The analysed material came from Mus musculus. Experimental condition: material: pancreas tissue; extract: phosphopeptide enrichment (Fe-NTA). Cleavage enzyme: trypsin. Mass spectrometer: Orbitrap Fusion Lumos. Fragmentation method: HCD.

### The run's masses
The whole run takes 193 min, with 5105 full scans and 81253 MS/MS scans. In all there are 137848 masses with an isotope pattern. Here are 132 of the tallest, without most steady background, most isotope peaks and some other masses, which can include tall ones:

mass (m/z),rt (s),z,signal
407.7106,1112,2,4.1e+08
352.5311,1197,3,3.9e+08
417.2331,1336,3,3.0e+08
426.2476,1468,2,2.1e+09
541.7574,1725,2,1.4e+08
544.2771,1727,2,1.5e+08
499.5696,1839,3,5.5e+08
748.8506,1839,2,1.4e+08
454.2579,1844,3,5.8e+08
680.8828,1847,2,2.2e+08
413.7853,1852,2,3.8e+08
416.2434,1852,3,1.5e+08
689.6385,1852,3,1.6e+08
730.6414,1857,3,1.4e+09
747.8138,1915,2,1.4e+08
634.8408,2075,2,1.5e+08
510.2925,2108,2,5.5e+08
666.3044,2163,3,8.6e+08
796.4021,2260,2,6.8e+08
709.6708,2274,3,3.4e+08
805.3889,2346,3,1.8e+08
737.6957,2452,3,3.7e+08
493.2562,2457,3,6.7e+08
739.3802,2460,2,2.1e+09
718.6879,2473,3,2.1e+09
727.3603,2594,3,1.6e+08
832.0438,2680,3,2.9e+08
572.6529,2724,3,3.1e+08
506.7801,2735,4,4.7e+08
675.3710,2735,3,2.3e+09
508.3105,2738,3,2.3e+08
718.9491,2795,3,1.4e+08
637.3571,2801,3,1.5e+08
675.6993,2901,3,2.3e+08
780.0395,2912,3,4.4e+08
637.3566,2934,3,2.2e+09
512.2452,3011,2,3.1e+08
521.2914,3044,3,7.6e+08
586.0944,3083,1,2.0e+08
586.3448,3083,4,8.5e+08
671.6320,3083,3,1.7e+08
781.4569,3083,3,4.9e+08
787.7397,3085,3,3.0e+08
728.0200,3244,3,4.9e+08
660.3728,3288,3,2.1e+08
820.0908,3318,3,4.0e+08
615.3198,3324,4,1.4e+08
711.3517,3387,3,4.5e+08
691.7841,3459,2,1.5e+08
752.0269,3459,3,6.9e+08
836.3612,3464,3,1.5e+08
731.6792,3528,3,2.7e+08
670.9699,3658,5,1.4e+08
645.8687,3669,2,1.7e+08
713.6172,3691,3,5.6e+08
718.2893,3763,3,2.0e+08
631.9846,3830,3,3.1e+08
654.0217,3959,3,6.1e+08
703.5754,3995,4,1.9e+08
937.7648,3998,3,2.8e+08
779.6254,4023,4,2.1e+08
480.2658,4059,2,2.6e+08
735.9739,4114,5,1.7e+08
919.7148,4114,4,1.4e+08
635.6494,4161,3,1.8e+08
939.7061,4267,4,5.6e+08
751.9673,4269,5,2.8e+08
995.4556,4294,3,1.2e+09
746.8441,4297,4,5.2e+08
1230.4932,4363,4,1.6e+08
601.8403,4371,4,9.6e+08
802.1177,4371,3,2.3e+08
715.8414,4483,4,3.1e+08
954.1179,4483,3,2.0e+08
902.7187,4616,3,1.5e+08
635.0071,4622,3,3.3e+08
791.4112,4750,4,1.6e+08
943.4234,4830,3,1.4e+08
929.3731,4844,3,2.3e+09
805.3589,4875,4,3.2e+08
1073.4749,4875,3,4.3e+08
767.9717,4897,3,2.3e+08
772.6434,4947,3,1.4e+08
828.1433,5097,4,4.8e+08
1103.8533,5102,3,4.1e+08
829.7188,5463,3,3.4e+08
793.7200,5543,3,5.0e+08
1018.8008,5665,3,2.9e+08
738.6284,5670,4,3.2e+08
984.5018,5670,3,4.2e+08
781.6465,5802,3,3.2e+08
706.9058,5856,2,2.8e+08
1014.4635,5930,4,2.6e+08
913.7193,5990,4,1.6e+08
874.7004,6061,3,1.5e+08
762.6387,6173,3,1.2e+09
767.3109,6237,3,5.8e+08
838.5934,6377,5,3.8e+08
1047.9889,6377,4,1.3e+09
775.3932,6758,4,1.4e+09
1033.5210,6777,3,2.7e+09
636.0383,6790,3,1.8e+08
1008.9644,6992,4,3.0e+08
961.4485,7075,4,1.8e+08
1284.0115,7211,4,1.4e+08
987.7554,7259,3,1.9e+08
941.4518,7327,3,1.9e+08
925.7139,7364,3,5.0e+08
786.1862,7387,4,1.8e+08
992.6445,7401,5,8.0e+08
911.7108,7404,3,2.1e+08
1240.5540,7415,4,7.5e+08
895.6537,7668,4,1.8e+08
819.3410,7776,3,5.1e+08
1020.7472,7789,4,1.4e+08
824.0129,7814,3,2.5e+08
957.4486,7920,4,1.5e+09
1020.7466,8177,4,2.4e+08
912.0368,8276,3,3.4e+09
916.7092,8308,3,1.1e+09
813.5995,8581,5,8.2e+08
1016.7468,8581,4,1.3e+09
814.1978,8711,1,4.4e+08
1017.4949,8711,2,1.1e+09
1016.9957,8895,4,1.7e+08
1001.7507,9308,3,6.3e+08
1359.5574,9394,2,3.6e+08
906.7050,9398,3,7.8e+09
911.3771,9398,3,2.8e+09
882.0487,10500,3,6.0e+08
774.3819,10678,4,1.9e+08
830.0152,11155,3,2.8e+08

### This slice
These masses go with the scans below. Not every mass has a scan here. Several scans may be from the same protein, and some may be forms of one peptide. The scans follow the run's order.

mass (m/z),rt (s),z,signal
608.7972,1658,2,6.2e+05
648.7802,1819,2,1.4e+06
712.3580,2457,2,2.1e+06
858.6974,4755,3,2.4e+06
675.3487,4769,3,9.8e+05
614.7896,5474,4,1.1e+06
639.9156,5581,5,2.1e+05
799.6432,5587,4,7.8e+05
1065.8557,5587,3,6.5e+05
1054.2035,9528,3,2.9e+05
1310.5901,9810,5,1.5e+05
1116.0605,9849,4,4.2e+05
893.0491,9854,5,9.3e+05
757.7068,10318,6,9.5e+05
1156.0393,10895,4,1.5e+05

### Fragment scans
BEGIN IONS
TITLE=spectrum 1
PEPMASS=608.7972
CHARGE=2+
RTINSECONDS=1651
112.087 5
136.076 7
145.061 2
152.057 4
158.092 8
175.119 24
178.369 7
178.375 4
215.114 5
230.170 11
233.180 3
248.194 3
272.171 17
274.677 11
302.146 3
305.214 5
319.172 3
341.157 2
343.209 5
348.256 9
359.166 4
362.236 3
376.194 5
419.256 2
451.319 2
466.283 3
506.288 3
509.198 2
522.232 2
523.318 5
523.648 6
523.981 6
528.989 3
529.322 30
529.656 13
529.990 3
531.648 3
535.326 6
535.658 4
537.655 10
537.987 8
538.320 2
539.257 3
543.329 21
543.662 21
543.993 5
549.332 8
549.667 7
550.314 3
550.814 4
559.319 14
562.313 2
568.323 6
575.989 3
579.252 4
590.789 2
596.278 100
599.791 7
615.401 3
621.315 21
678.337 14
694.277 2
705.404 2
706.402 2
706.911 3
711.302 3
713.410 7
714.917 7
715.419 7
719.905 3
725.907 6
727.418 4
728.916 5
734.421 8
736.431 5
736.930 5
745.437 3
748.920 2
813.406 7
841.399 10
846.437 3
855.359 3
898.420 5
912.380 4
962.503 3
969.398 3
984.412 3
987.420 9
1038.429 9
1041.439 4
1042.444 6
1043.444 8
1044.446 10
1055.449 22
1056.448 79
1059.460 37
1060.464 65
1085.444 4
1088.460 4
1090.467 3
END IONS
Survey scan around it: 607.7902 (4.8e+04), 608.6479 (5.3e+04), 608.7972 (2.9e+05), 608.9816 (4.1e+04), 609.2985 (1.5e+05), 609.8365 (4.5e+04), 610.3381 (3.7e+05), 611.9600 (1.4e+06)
Interpreted peaks:
y6	596.278
y1	175.119
b4	621.315
b5	678.337
b6	841.399
y1-17	158.092
imm(Y)	136.076
p-18(2+)	599.791
a6	813.406
y4	376.194
intact tag	305.214
y2-17	215.114
imm(R-17)	112.087
b7	898.420
y4-17	359.166
y6-17	579.252
y9	855.359
y7	711.302
y5	539.257
b1	362.236
y3-17	302.146
y3	319.172
b3	506.288
b2	419.256
y5-17	522.232
y7-17	694.277
Rank 1: [TMTpro]-GGSDGYGSGR
Chance of being right: 0.99

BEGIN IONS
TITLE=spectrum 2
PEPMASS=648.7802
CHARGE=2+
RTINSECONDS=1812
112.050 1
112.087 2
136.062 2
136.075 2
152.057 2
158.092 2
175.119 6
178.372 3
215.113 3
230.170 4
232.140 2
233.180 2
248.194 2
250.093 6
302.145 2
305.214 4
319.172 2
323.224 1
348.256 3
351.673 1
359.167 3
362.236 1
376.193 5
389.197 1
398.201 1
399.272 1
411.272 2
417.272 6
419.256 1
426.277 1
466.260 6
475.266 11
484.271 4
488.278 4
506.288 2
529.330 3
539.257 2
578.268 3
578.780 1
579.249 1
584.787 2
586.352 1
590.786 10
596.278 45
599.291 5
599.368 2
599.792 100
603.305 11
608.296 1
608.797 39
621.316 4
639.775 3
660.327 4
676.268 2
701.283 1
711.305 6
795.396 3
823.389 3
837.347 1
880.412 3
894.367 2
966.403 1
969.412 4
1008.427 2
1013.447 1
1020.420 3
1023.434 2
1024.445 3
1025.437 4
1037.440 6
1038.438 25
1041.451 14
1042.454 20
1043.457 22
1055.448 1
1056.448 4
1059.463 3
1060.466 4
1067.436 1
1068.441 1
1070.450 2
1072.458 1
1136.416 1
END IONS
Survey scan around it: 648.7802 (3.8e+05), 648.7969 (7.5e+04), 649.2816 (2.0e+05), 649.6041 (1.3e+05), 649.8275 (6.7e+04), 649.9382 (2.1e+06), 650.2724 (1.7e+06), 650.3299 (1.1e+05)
Relative to scan 1, this peptide measures about 79.97 Da heavier. Shared peaks include that scan's b1, b2, y1, y3, y4, y5, y6 and y7. Moved by the same mass: scan 1's b4 to 701.283.
Interpreted peaks:
p-98(2+)	599.792
y6	596.278
b4-98	603.305
y1	175.119
y7	711.305
y4	376.193
b5-98	660.327
b3-98	488.278
intact tag	305.214
y4-17	359.167
b7-98	880.412
y2-17	215.113
y6-18	578.268
b6-98	823.389
p-18(2+)	639.775
y1-17	158.092
y3	319.172
imm(Y)	136.075
y3-17	302.145
imm(R-17)	112.087
y2	232.140
y5	539.257
b1	362.236
b4	701.283
y6-17	579.249
y9-98	837.347
b2	419.256
Rank 1: [TMTpro]-GGS[Phospho]DGYGSGR
Chance of being right: 0.99

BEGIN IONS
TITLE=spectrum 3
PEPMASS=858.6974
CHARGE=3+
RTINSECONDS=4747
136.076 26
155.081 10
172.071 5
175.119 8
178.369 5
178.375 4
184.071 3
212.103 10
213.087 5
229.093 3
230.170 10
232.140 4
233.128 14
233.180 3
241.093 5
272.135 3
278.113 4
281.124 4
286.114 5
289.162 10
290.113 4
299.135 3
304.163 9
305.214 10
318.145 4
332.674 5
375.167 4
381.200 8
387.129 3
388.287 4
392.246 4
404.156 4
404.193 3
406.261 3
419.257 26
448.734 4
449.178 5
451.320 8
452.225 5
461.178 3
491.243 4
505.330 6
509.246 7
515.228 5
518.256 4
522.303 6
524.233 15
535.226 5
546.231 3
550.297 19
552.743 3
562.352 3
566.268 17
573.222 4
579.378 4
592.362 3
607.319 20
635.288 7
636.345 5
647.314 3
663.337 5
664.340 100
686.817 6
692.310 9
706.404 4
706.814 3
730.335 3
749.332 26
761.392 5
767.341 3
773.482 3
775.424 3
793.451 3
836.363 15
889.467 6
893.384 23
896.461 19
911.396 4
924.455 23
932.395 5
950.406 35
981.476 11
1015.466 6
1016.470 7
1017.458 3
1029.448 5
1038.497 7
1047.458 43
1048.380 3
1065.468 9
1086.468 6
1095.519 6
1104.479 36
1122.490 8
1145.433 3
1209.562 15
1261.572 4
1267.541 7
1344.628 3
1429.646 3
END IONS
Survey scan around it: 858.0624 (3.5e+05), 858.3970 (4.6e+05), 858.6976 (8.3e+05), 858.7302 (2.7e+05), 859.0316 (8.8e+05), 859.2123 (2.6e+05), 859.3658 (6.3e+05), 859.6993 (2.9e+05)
Interpreted peaks:
b4	664.340
y13-98	1047.458
y14-98	1104.479
y12-98	950.406
b1	419.257
y9-98	749.332
imm(Y)	136.076
y11-98	893.384
b6	924.455
b3	607.319
b2	550.297
a6	896.461
y6	566.268
y10-98	836.363
y13-98(2+)	524.233
b10	1209.562
b7	981.476
GGP internal	212.103
GP internal	155.081
y3	289.162
intact tag	305.214
y8-98	692.310
y1	175.119
y15-98	1267.541
b8	1038.497
y7-98	635.288
y5	509.246
b9	1095.519
a2	522.303
a4	636.345
y4	452.225
GGGN internal	286.114
GN internal	172.071
b5	761.392
y9-98(2+)	375.167
y7-98(2+)	318.145
y2	232.140
y13(2+)	573.222
NY internal	278.113
y14-98(2+)	552.743
y3-17	272.135
GGN internal	229.093
y13	1145.433
PGGS internal	299.135
y8-17(2+)	387.129
b12	1429.646
b4-17	647.314
y12	1048.380
PYGGGN internal	546.231
Rank 1: [TMTpro]-NMGGPYGGGNYGPGGSGGS[Phospho]GGYGGR
Chance of being right: 0.98

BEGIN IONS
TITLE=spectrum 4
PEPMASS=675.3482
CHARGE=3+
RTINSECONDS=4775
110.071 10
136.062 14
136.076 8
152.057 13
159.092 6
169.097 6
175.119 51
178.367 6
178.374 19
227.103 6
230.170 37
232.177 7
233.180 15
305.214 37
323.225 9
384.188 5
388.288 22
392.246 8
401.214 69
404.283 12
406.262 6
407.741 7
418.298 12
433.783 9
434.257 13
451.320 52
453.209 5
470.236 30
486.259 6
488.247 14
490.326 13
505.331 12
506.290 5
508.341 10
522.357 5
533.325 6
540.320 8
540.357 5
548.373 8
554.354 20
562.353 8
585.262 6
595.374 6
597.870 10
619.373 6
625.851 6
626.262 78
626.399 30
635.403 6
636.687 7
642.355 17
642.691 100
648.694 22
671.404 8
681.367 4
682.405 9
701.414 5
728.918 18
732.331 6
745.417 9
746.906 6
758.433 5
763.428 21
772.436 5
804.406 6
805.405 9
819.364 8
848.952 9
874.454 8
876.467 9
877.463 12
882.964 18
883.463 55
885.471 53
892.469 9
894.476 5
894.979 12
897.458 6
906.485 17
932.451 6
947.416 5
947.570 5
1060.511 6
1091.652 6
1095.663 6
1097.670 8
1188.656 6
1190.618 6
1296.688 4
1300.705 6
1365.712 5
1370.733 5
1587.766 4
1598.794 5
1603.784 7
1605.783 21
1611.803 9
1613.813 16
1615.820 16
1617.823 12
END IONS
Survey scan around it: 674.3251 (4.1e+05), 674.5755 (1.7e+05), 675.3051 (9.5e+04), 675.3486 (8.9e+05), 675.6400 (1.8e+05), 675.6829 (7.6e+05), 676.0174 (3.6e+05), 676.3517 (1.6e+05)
Interpreted peaks:
p-98(3+)	642.691
y3	401.214
y1	175.119
intact tag	305.214
y4-98	470.236
b8-98(2+)	763.428
b4(2+)	554.354
b7(2+)	728.918
b1	434.257
b3(2+)	490.326
b5(2+)	597.870
b2(2+)	433.783
b10-98(2+)	876.467
y7-98	819.364
b6(2+)	671.404
y10-98(2+)	746.906
a1	406.262
y5-98	585.262
y6-98	732.331
y9-98	1060.511
y3-17	384.188
y8-98	947.416
Rank 1: [TMTpro]-EK[TMTpro]LQSFDS[Phospho]PER
Chance of being right: 0.99

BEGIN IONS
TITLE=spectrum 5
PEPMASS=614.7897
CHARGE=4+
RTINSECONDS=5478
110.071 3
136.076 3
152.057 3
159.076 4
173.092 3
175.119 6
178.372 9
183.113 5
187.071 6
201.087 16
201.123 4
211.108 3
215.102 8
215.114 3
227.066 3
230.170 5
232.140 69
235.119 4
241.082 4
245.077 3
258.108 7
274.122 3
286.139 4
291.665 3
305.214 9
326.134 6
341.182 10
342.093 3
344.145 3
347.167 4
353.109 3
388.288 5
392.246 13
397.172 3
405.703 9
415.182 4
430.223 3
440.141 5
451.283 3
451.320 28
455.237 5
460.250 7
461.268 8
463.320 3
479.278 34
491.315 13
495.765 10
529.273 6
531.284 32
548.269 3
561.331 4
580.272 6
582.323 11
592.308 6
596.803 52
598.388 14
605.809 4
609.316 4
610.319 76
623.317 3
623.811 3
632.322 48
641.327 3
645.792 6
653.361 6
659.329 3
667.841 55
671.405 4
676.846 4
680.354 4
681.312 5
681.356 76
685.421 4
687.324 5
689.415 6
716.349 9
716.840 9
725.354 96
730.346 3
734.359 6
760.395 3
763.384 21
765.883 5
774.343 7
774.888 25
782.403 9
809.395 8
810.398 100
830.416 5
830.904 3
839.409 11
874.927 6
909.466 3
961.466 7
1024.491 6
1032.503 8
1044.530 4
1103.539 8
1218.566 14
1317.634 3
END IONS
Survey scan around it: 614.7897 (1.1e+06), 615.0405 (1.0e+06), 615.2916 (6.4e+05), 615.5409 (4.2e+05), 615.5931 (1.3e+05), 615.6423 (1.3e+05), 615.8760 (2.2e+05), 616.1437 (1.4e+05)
Interpreted peaks:
b5	810.398
y14-98(2+)	725.354
b3	610.319
b4	681.356
y2	232.140
y13-98(2+)	667.841
y11-98(2+)	596.803
y12-98(2+)	632.322
b2	479.278
y10-98(2+)	531.284
y15-98(2+)	774.888
y7-98	763.384
AE internal	201.087
b1	392.246
a3	582.323
y16-98(2+)	839.409
y9-98(2+)	495.765
a5	782.403
intact tag	305.214
VD internal	215.102
b2-18	461.268
DAA internal	258.108
y4	460.250
y14(2+)	774.343
y1	175.119
a4	653.361
DA internal	187.071
y11(2+)	645.792
b3-18	592.308
y17-98(2+)	874.927
y10(2+)	580.272
EVD-18 internal	326.134
b7	1024.491
y5-98	529.273
y12(2+)	681.312
DA-28 internal	159.076
y3	347.167
VDA internal	286.139
AEVD internal	415.182
PH internal	235.119
b6	909.466
MAAR internal	430.223
AE-28 internal	173.092
EVD internal	344.145
a2	451.283
imm(H)	110.071
y2-17	215.114
AAM internal	274.122
Rank 1: [TMTpro]-SSMAEVDAAMAARPHS[Phospho]IDGR
Chance of being right: 0.99

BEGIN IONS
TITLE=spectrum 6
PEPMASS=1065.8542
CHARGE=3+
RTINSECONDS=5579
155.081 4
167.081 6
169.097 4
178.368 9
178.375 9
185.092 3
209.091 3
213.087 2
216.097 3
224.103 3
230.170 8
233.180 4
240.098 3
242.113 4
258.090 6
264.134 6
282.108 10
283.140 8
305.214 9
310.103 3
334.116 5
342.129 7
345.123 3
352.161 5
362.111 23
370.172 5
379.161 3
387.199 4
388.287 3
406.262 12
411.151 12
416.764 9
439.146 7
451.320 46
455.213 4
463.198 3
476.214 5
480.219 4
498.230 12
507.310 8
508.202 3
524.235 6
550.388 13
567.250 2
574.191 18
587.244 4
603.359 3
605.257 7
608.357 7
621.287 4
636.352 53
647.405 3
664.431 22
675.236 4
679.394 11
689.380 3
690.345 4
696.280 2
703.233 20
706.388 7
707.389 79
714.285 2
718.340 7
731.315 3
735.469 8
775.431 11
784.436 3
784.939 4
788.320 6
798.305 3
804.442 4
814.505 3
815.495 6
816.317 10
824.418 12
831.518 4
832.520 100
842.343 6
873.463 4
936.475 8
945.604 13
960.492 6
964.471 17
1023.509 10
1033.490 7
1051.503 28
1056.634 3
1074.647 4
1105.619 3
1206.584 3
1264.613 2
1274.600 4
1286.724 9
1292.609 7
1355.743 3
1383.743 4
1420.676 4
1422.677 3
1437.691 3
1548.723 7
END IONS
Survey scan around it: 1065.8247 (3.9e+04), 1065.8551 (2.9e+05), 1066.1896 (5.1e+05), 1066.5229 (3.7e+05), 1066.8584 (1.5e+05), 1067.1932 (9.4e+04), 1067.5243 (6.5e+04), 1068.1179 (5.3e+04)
Interpreted peaks:
y5	832.520
b4	707.389
b3	636.352
y1	451.320
b7	1051.503
PPS[Phospho] internal	362.111
y3	664.431
PPS[Phospho]PDE internal	703.233
PPS[Phospho]PD internal	574.191
b6	964.471
y2	550.388
y6	945.604
b1	406.262
y12(2+)	824.418
PGSQQ internal	498.230
a4	679.394
y12-98(2+)	775.431
a7	1023.509
y5(2+)	416.764
intact tag	305.214
y9	1286.724
b2	507.310
a6	936.475
y4	735.469
PAN internal	283.140
PDE internal	342.129
a3	608.357
b10	1292.609
b12	1548.723
b7-18	1033.490
y5-17	815.495
SP-18 internal	167.081
PC[Carbamidomethyl] internal	258.090
PGSQ internal	370.172
y7	1074.647
b5	804.442
SPG internal	242.113
b11	1420.676
AP internal	169.097
PG internal	155.081
PDEL internal	455.213
b10-18	1274.600
SPG-18 internal	224.103
y10-98	1355.743
PC[Carbamidomethyl]S internal	345.123
SQ internal	216.097
SP internal	185.092
y7-18	1056.634
y3-17	647.405
b4-18	689.380
PD internal	213.087
a10	1264.613
Rank 1: [TMTpro]-TTEAPC[Carbamidomethyl]SPGSQQPPS[Phospho]PDELPANVK[TMTpro]
Chance of being right: 0.99

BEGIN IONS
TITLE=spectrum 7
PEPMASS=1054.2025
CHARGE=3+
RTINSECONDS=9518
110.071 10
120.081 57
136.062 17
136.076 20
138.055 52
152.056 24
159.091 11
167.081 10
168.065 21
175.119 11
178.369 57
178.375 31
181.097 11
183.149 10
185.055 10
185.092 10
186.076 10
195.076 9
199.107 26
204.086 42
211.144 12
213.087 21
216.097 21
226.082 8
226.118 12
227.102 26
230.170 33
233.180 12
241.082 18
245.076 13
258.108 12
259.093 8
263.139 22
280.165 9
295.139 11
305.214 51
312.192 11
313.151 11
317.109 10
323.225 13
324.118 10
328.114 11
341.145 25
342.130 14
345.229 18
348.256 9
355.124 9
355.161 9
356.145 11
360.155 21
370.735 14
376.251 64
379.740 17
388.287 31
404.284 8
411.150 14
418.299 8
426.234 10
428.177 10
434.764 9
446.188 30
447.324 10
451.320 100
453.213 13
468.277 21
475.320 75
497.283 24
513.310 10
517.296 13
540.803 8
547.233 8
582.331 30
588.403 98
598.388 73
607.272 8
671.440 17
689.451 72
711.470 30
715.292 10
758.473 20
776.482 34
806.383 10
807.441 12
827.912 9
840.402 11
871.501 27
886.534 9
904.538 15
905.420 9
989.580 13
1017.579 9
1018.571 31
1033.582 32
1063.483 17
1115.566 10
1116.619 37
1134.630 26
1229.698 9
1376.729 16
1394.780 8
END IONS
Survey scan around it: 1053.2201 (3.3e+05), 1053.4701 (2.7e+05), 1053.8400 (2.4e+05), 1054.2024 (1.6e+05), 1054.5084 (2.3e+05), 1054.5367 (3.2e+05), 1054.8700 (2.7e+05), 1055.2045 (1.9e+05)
Interpreted peaks:
y1	451.320
b3	588.403
b2	475.320
y2	598.388
b4	689.451
b1	376.251
imm(F)	120.081
intact tag	305.214
b8-18	1116.619
b5	776.482
b7	1033.582
y5	1018.571
y3	711.470
TSQE internal	446.188
y4	871.501
b8	1134.630
SQ internal	216.097
b5-18	758.473
b4-18	671.440
b6	904.538
QE internal	258.108
GGSD internal	317.109
a2	447.324
b6-18	886.534
a1	348.256
b9-18	1229.698
b10	1394.780
Rank 1: [TMTpro]-AVLTSQETLFGGSDC[Carbamidomethyl]TGNFC[Carbamidomethyl]LFK[TMTpro]
Chance of being right: 0.99

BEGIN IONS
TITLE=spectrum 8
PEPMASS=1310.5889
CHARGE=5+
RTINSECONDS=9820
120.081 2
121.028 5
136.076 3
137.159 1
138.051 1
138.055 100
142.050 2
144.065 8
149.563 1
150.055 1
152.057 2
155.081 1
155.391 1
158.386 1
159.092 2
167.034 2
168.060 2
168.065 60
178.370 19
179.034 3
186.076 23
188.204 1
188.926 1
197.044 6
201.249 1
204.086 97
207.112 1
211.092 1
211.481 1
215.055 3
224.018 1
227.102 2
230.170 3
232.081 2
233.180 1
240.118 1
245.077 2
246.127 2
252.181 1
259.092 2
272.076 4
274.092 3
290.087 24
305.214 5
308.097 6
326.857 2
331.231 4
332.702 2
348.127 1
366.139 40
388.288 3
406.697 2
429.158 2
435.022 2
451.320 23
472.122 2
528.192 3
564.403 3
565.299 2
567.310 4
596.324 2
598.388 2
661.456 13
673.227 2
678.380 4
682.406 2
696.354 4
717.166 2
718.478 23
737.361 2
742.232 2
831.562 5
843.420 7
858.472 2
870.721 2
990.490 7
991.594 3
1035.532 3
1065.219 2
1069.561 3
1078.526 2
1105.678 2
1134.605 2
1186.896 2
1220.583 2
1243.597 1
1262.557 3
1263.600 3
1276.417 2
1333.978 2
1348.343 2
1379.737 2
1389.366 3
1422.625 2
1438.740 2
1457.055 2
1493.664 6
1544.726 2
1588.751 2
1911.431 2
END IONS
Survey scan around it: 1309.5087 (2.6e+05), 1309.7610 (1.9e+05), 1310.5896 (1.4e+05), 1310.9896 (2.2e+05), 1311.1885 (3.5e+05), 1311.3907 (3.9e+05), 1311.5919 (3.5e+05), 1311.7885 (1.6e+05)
Interpreted peaks:
HexNAc fragment oxonium	138.055
HexNAc oxonium	204.086
HexNAc-2H2O oxonium	168.065
HexHexNAc oxonium	366.139
NeuGc-H2O oxonium	290.087
y1	451.320
HexNAc-H2O oxonium	186.076
y4	718.478
y3	661.456
HexNAc fragment oxonium	144.065
b4	843.420
b5	990.490
NeuGc oxonium	308.097
b10	1493.664
y5	831.562
intact tag	305.214
b3	696.354
b2	567.310
y3(2+)	331.231
Hex2HexNAc oxonium	528.192
y2	564.403
y6	991.594
Y0(3+)	1389.366
imm(Y)	136.076
imm(F)	120.081
y9	1379.737
Y1(3+)	1457.055
b9	1422.625
DE internal	245.077
b16(2+)	1243.597
PG internal	155.081
Rank 1: [TMTpro]-FDEFFSQGC[Carbamidomethyl]APGYEK[TMTpro]NSTLC[Carbamidomethyl]DLC[Carbamidomethyl]IGPLK[TMTpro] with an N-glycan of about 2383 Da, composition not settled
Chance of being right: 0.90

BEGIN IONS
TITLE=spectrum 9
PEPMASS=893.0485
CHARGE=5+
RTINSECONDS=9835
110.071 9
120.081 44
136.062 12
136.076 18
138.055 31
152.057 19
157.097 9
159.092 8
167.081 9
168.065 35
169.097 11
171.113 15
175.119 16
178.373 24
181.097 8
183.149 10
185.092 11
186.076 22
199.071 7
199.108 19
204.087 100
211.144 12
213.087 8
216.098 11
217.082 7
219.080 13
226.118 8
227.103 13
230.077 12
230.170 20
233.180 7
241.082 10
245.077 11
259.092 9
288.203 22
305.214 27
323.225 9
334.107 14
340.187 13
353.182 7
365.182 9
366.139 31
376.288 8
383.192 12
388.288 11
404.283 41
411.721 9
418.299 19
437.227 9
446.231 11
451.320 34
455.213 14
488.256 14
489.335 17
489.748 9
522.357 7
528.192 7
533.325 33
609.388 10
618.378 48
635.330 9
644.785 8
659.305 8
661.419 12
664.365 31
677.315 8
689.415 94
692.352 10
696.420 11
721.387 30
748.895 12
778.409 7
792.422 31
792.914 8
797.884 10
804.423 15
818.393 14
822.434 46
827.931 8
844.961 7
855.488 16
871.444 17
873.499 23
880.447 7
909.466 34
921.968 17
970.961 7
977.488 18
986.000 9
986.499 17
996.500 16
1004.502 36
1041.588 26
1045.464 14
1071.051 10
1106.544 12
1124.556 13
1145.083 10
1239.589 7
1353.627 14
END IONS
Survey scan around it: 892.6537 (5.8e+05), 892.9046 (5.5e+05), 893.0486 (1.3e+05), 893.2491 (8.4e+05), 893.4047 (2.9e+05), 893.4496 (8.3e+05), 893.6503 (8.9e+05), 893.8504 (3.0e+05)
Interpreted peaks:
b4	689.415
b3	618.378
imm(F)	120.081
y8	1004.502
y6	792.422
intact tag	305.214
b8	1041.588
b6	873.499
y2	288.203
b1	418.299
y17-98(2+)	921.968
b2	489.335
y16-98(2+)	871.444
y8-18	986.499
b6-18	855.488
y1	175.119
PLED internal	455.213
PLE internal	340.187
y13-98(2+)	748.895
a4	661.419
PTPS internal	383.192
y20-98(2+)	1071.051
y13(2+)	797.884
y18-98(2+)	986.000
y15-98(2+)	827.931
PLEDFG internal	659.305
APSP internal	353.182
y17(2+)	970.961
Rank 1: [TMTpro]-LAEAPSPAPTPSPTPLEDFGLQTSASPGRLS[Phospho]PDFVEELR
Chance of being right: 0.90

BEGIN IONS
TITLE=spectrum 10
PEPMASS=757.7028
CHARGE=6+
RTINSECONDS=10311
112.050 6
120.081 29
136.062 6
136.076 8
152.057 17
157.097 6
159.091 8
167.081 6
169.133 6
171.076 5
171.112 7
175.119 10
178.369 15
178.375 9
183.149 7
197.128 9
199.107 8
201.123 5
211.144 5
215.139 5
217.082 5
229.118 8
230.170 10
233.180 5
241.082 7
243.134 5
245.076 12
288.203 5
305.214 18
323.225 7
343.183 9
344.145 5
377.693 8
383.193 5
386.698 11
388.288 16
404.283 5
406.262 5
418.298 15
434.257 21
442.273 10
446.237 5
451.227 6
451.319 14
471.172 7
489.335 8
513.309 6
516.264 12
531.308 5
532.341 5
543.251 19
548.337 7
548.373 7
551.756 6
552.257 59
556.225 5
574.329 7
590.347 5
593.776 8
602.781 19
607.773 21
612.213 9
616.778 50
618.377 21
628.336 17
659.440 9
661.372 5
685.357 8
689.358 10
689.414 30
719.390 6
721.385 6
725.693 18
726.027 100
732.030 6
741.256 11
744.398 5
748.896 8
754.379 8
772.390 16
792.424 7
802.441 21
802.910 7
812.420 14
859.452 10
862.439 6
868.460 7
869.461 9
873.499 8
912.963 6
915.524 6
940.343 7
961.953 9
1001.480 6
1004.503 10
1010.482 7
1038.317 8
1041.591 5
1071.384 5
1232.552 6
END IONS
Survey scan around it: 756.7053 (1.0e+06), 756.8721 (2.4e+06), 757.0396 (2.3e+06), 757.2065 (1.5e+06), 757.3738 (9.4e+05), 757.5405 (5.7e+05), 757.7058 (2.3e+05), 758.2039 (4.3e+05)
Against scan 9, this peptide measures about 79.97 Da heavier. The peaks in common include that scan's b3, b4, b6, b8, y1, y2, y6 and y8.
Interpreted peaks:
b4	689.414
imm(F)	120.081
b3	618.377
intact tag	305.214
b1	418.298
y1	175.119
y8	1004.503
y17-98(2+)	961.953
b6	873.499
y13-98(2+)	748.896
b2	489.335
y6	792.424
b8	1041.591
y2	288.203
Rank 1: [TMTpro]-LAEAPSPAPTPSPTPLEDFGLQTSAS[Phospho]PGRLS[Phospho]PDFVEELR
Chance of being right: 0.50
Next best: [TMTpro]-LAEAPSPAPTPS[Phospho]PTPLEDFGLQTSASPGRLS[Phospho]PDFVEELR 0.10; [TMTpro]-LAEAPSPAPTPSPTPLEDFGLQTS[Phospho]ASPGRLS[Phospho]PDFVEELR 0.05; [TMTpro]-LAEAPSPAPT[Phospho]PSPTPLEDFGLQTSASPGRLS[Phospho]PDFVEELR 0.05
The fragments leave the site open.

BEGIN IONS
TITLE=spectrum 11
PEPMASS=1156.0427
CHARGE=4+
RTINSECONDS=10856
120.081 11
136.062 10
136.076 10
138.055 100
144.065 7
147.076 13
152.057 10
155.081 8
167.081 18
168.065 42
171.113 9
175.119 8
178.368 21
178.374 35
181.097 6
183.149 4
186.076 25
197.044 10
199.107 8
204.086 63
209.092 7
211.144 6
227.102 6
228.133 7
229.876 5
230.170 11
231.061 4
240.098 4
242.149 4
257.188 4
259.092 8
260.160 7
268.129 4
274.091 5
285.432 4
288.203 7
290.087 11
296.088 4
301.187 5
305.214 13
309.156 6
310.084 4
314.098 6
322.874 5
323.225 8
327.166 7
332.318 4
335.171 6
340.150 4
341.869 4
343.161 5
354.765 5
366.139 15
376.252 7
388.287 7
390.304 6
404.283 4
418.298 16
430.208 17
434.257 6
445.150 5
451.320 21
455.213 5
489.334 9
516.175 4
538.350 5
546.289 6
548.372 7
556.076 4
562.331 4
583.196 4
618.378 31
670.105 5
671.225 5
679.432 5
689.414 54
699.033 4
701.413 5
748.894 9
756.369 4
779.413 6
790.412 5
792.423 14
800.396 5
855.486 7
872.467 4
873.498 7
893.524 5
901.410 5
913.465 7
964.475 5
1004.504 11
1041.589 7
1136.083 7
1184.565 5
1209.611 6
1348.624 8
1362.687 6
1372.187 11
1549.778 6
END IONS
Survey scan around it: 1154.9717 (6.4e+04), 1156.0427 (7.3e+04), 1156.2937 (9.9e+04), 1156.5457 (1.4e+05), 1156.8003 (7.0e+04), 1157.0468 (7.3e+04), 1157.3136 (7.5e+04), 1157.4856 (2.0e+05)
Interpreted peaks:
b4	689.414
b3	618.378
b1	418.298
y6	792.423
intact tag	305.214
y8	1004.504
imm(F)	120.081
y13-98(2+)	748.894
b2	489.334
y1	175.119
b8	1041.589
b6-18	855.486
y2	288.203
b6	873.498
a1	390.304
y4	546.289
y21-98(2+)	1184.565
PLED internal	455.213
Rank 1: [TMTpro]-LAEAPSPAPTPS[Phospho]PTPLEDFGLQTSAS[Phospho]PGRLS[Phospho]PDFVEELR
Chance of being right: 0.30
Next best: [TMTpro]-LAEAPSPAPT[Phospho]PSPTPLEDFGLQTSAS[Phospho]PGRLS[Phospho]PDFVEELR 0.20; [TMTpro]-LAEAPSPAPTPSPT[Phospho]PLEDFGLQTSAS[Phospho]PGRLS[Phospho]PDFVEELR 0.15
The fragments leave the site open.

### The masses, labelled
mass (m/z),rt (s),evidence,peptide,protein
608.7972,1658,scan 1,[TMTpro]-GGSDGYGSGR,Hnrnpa2b1
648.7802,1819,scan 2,[TMTpro]-GGS[Phospho]DGYGSGR,Hnrnpa2b1
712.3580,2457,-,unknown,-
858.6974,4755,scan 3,[TMTpro]-NMGGPYGGGNYGPGGSGGS[Phospho]GGYGGR,Hnrnpa2b1
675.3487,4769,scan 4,[TMTpro]-EK[TMTpro]LQSFDS[Phospho]PER,Rbm6
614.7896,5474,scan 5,[TMTpro]-SSMAEVDAAMAARPHS[Phospho]IDGR,Hnrnpa2b1
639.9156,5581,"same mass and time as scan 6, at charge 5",[TMTpro]-TTEAPC[Carbamidomethyl]SPGSQQPPS[Phospho]PDELPANVK[TMTpro],Scrib
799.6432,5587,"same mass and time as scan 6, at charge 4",[TMTpro]-TTEAPC[Carbamidomethyl]SPGSQQPPS[Phospho]PDELPANVK[TMTpro],Scrib
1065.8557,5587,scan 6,[TMTpro]-TTEAPC[Carbamidomethyl]SPGSQQPPS[Phospho]PDELPANVK[TMTpro],Scrib
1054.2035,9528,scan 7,[TMTpro]-AVLTSQETLFGGSDC[Carbamidomethyl]TGNFC[Carbamidomethyl]LFK[TMTpro],Tf
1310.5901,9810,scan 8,[TMTpro]-FDEFFSQGC[Carbamidomethyl]APGYEK[TMTpro]NSTLC[Carbamidomethyl]DLC[Carbamidomethyl]IGPLK[TMTpro] plus an N-glycan near 2383 Da; its composition is open,Tf
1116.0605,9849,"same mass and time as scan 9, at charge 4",[TMTpro]-LAEAPSPAPTPSPTPLEDFGLQTSASPGRLS[Phospho]PDFVEELR,Scrib (or a close relative)
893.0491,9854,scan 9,[TMTpro]-LAEAPSPAPTPSPTPLEDFGLQTSASPGRLS[Phospho]PDFVEELR,Scrib (or a close relative)
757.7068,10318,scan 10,[TMTpro]-LAEAPSPAPTPSPTPLEDFGLQTSAS[Phospho]PGRLS[Phospho]PDFVEELR (uncertain),"Scrib (or a close relative), if the peptide is right"
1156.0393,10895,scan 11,[TMTpro]-LAEAPSPAPTPS[Phospho]PTPLEDFGLQTSAS[Phospho]PGRLS[Phospho]PDFVEELR (only a guess),"Scrib (or a close relative), if the peptide is right"

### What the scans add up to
- Scans 1, 2, 3 and 5: 3 peptides of Heterogeneous nuclear ribonucleoproteins A2/B1 (Hnrnpa2b1, O88569). These scans cover residues 70-89, 229-238 and 326-350 of its 353 residues.
- Scans 6 and 9: 2 peptides of Isoform 1 of Protein scribble homolog (Scrib, Q80U72-1). These scans cover residues 1278-1301 and 1518-1556 of its 1612 residues. 1 of the peptides could also come from a close relative. Scans 10 and 11 may belong here too.
- Scans 7 and 8: 2 peptides of Serotransferrin (Tf, Q921I1). These scans cover residues 498-525 and 619-641 of its 697 residues.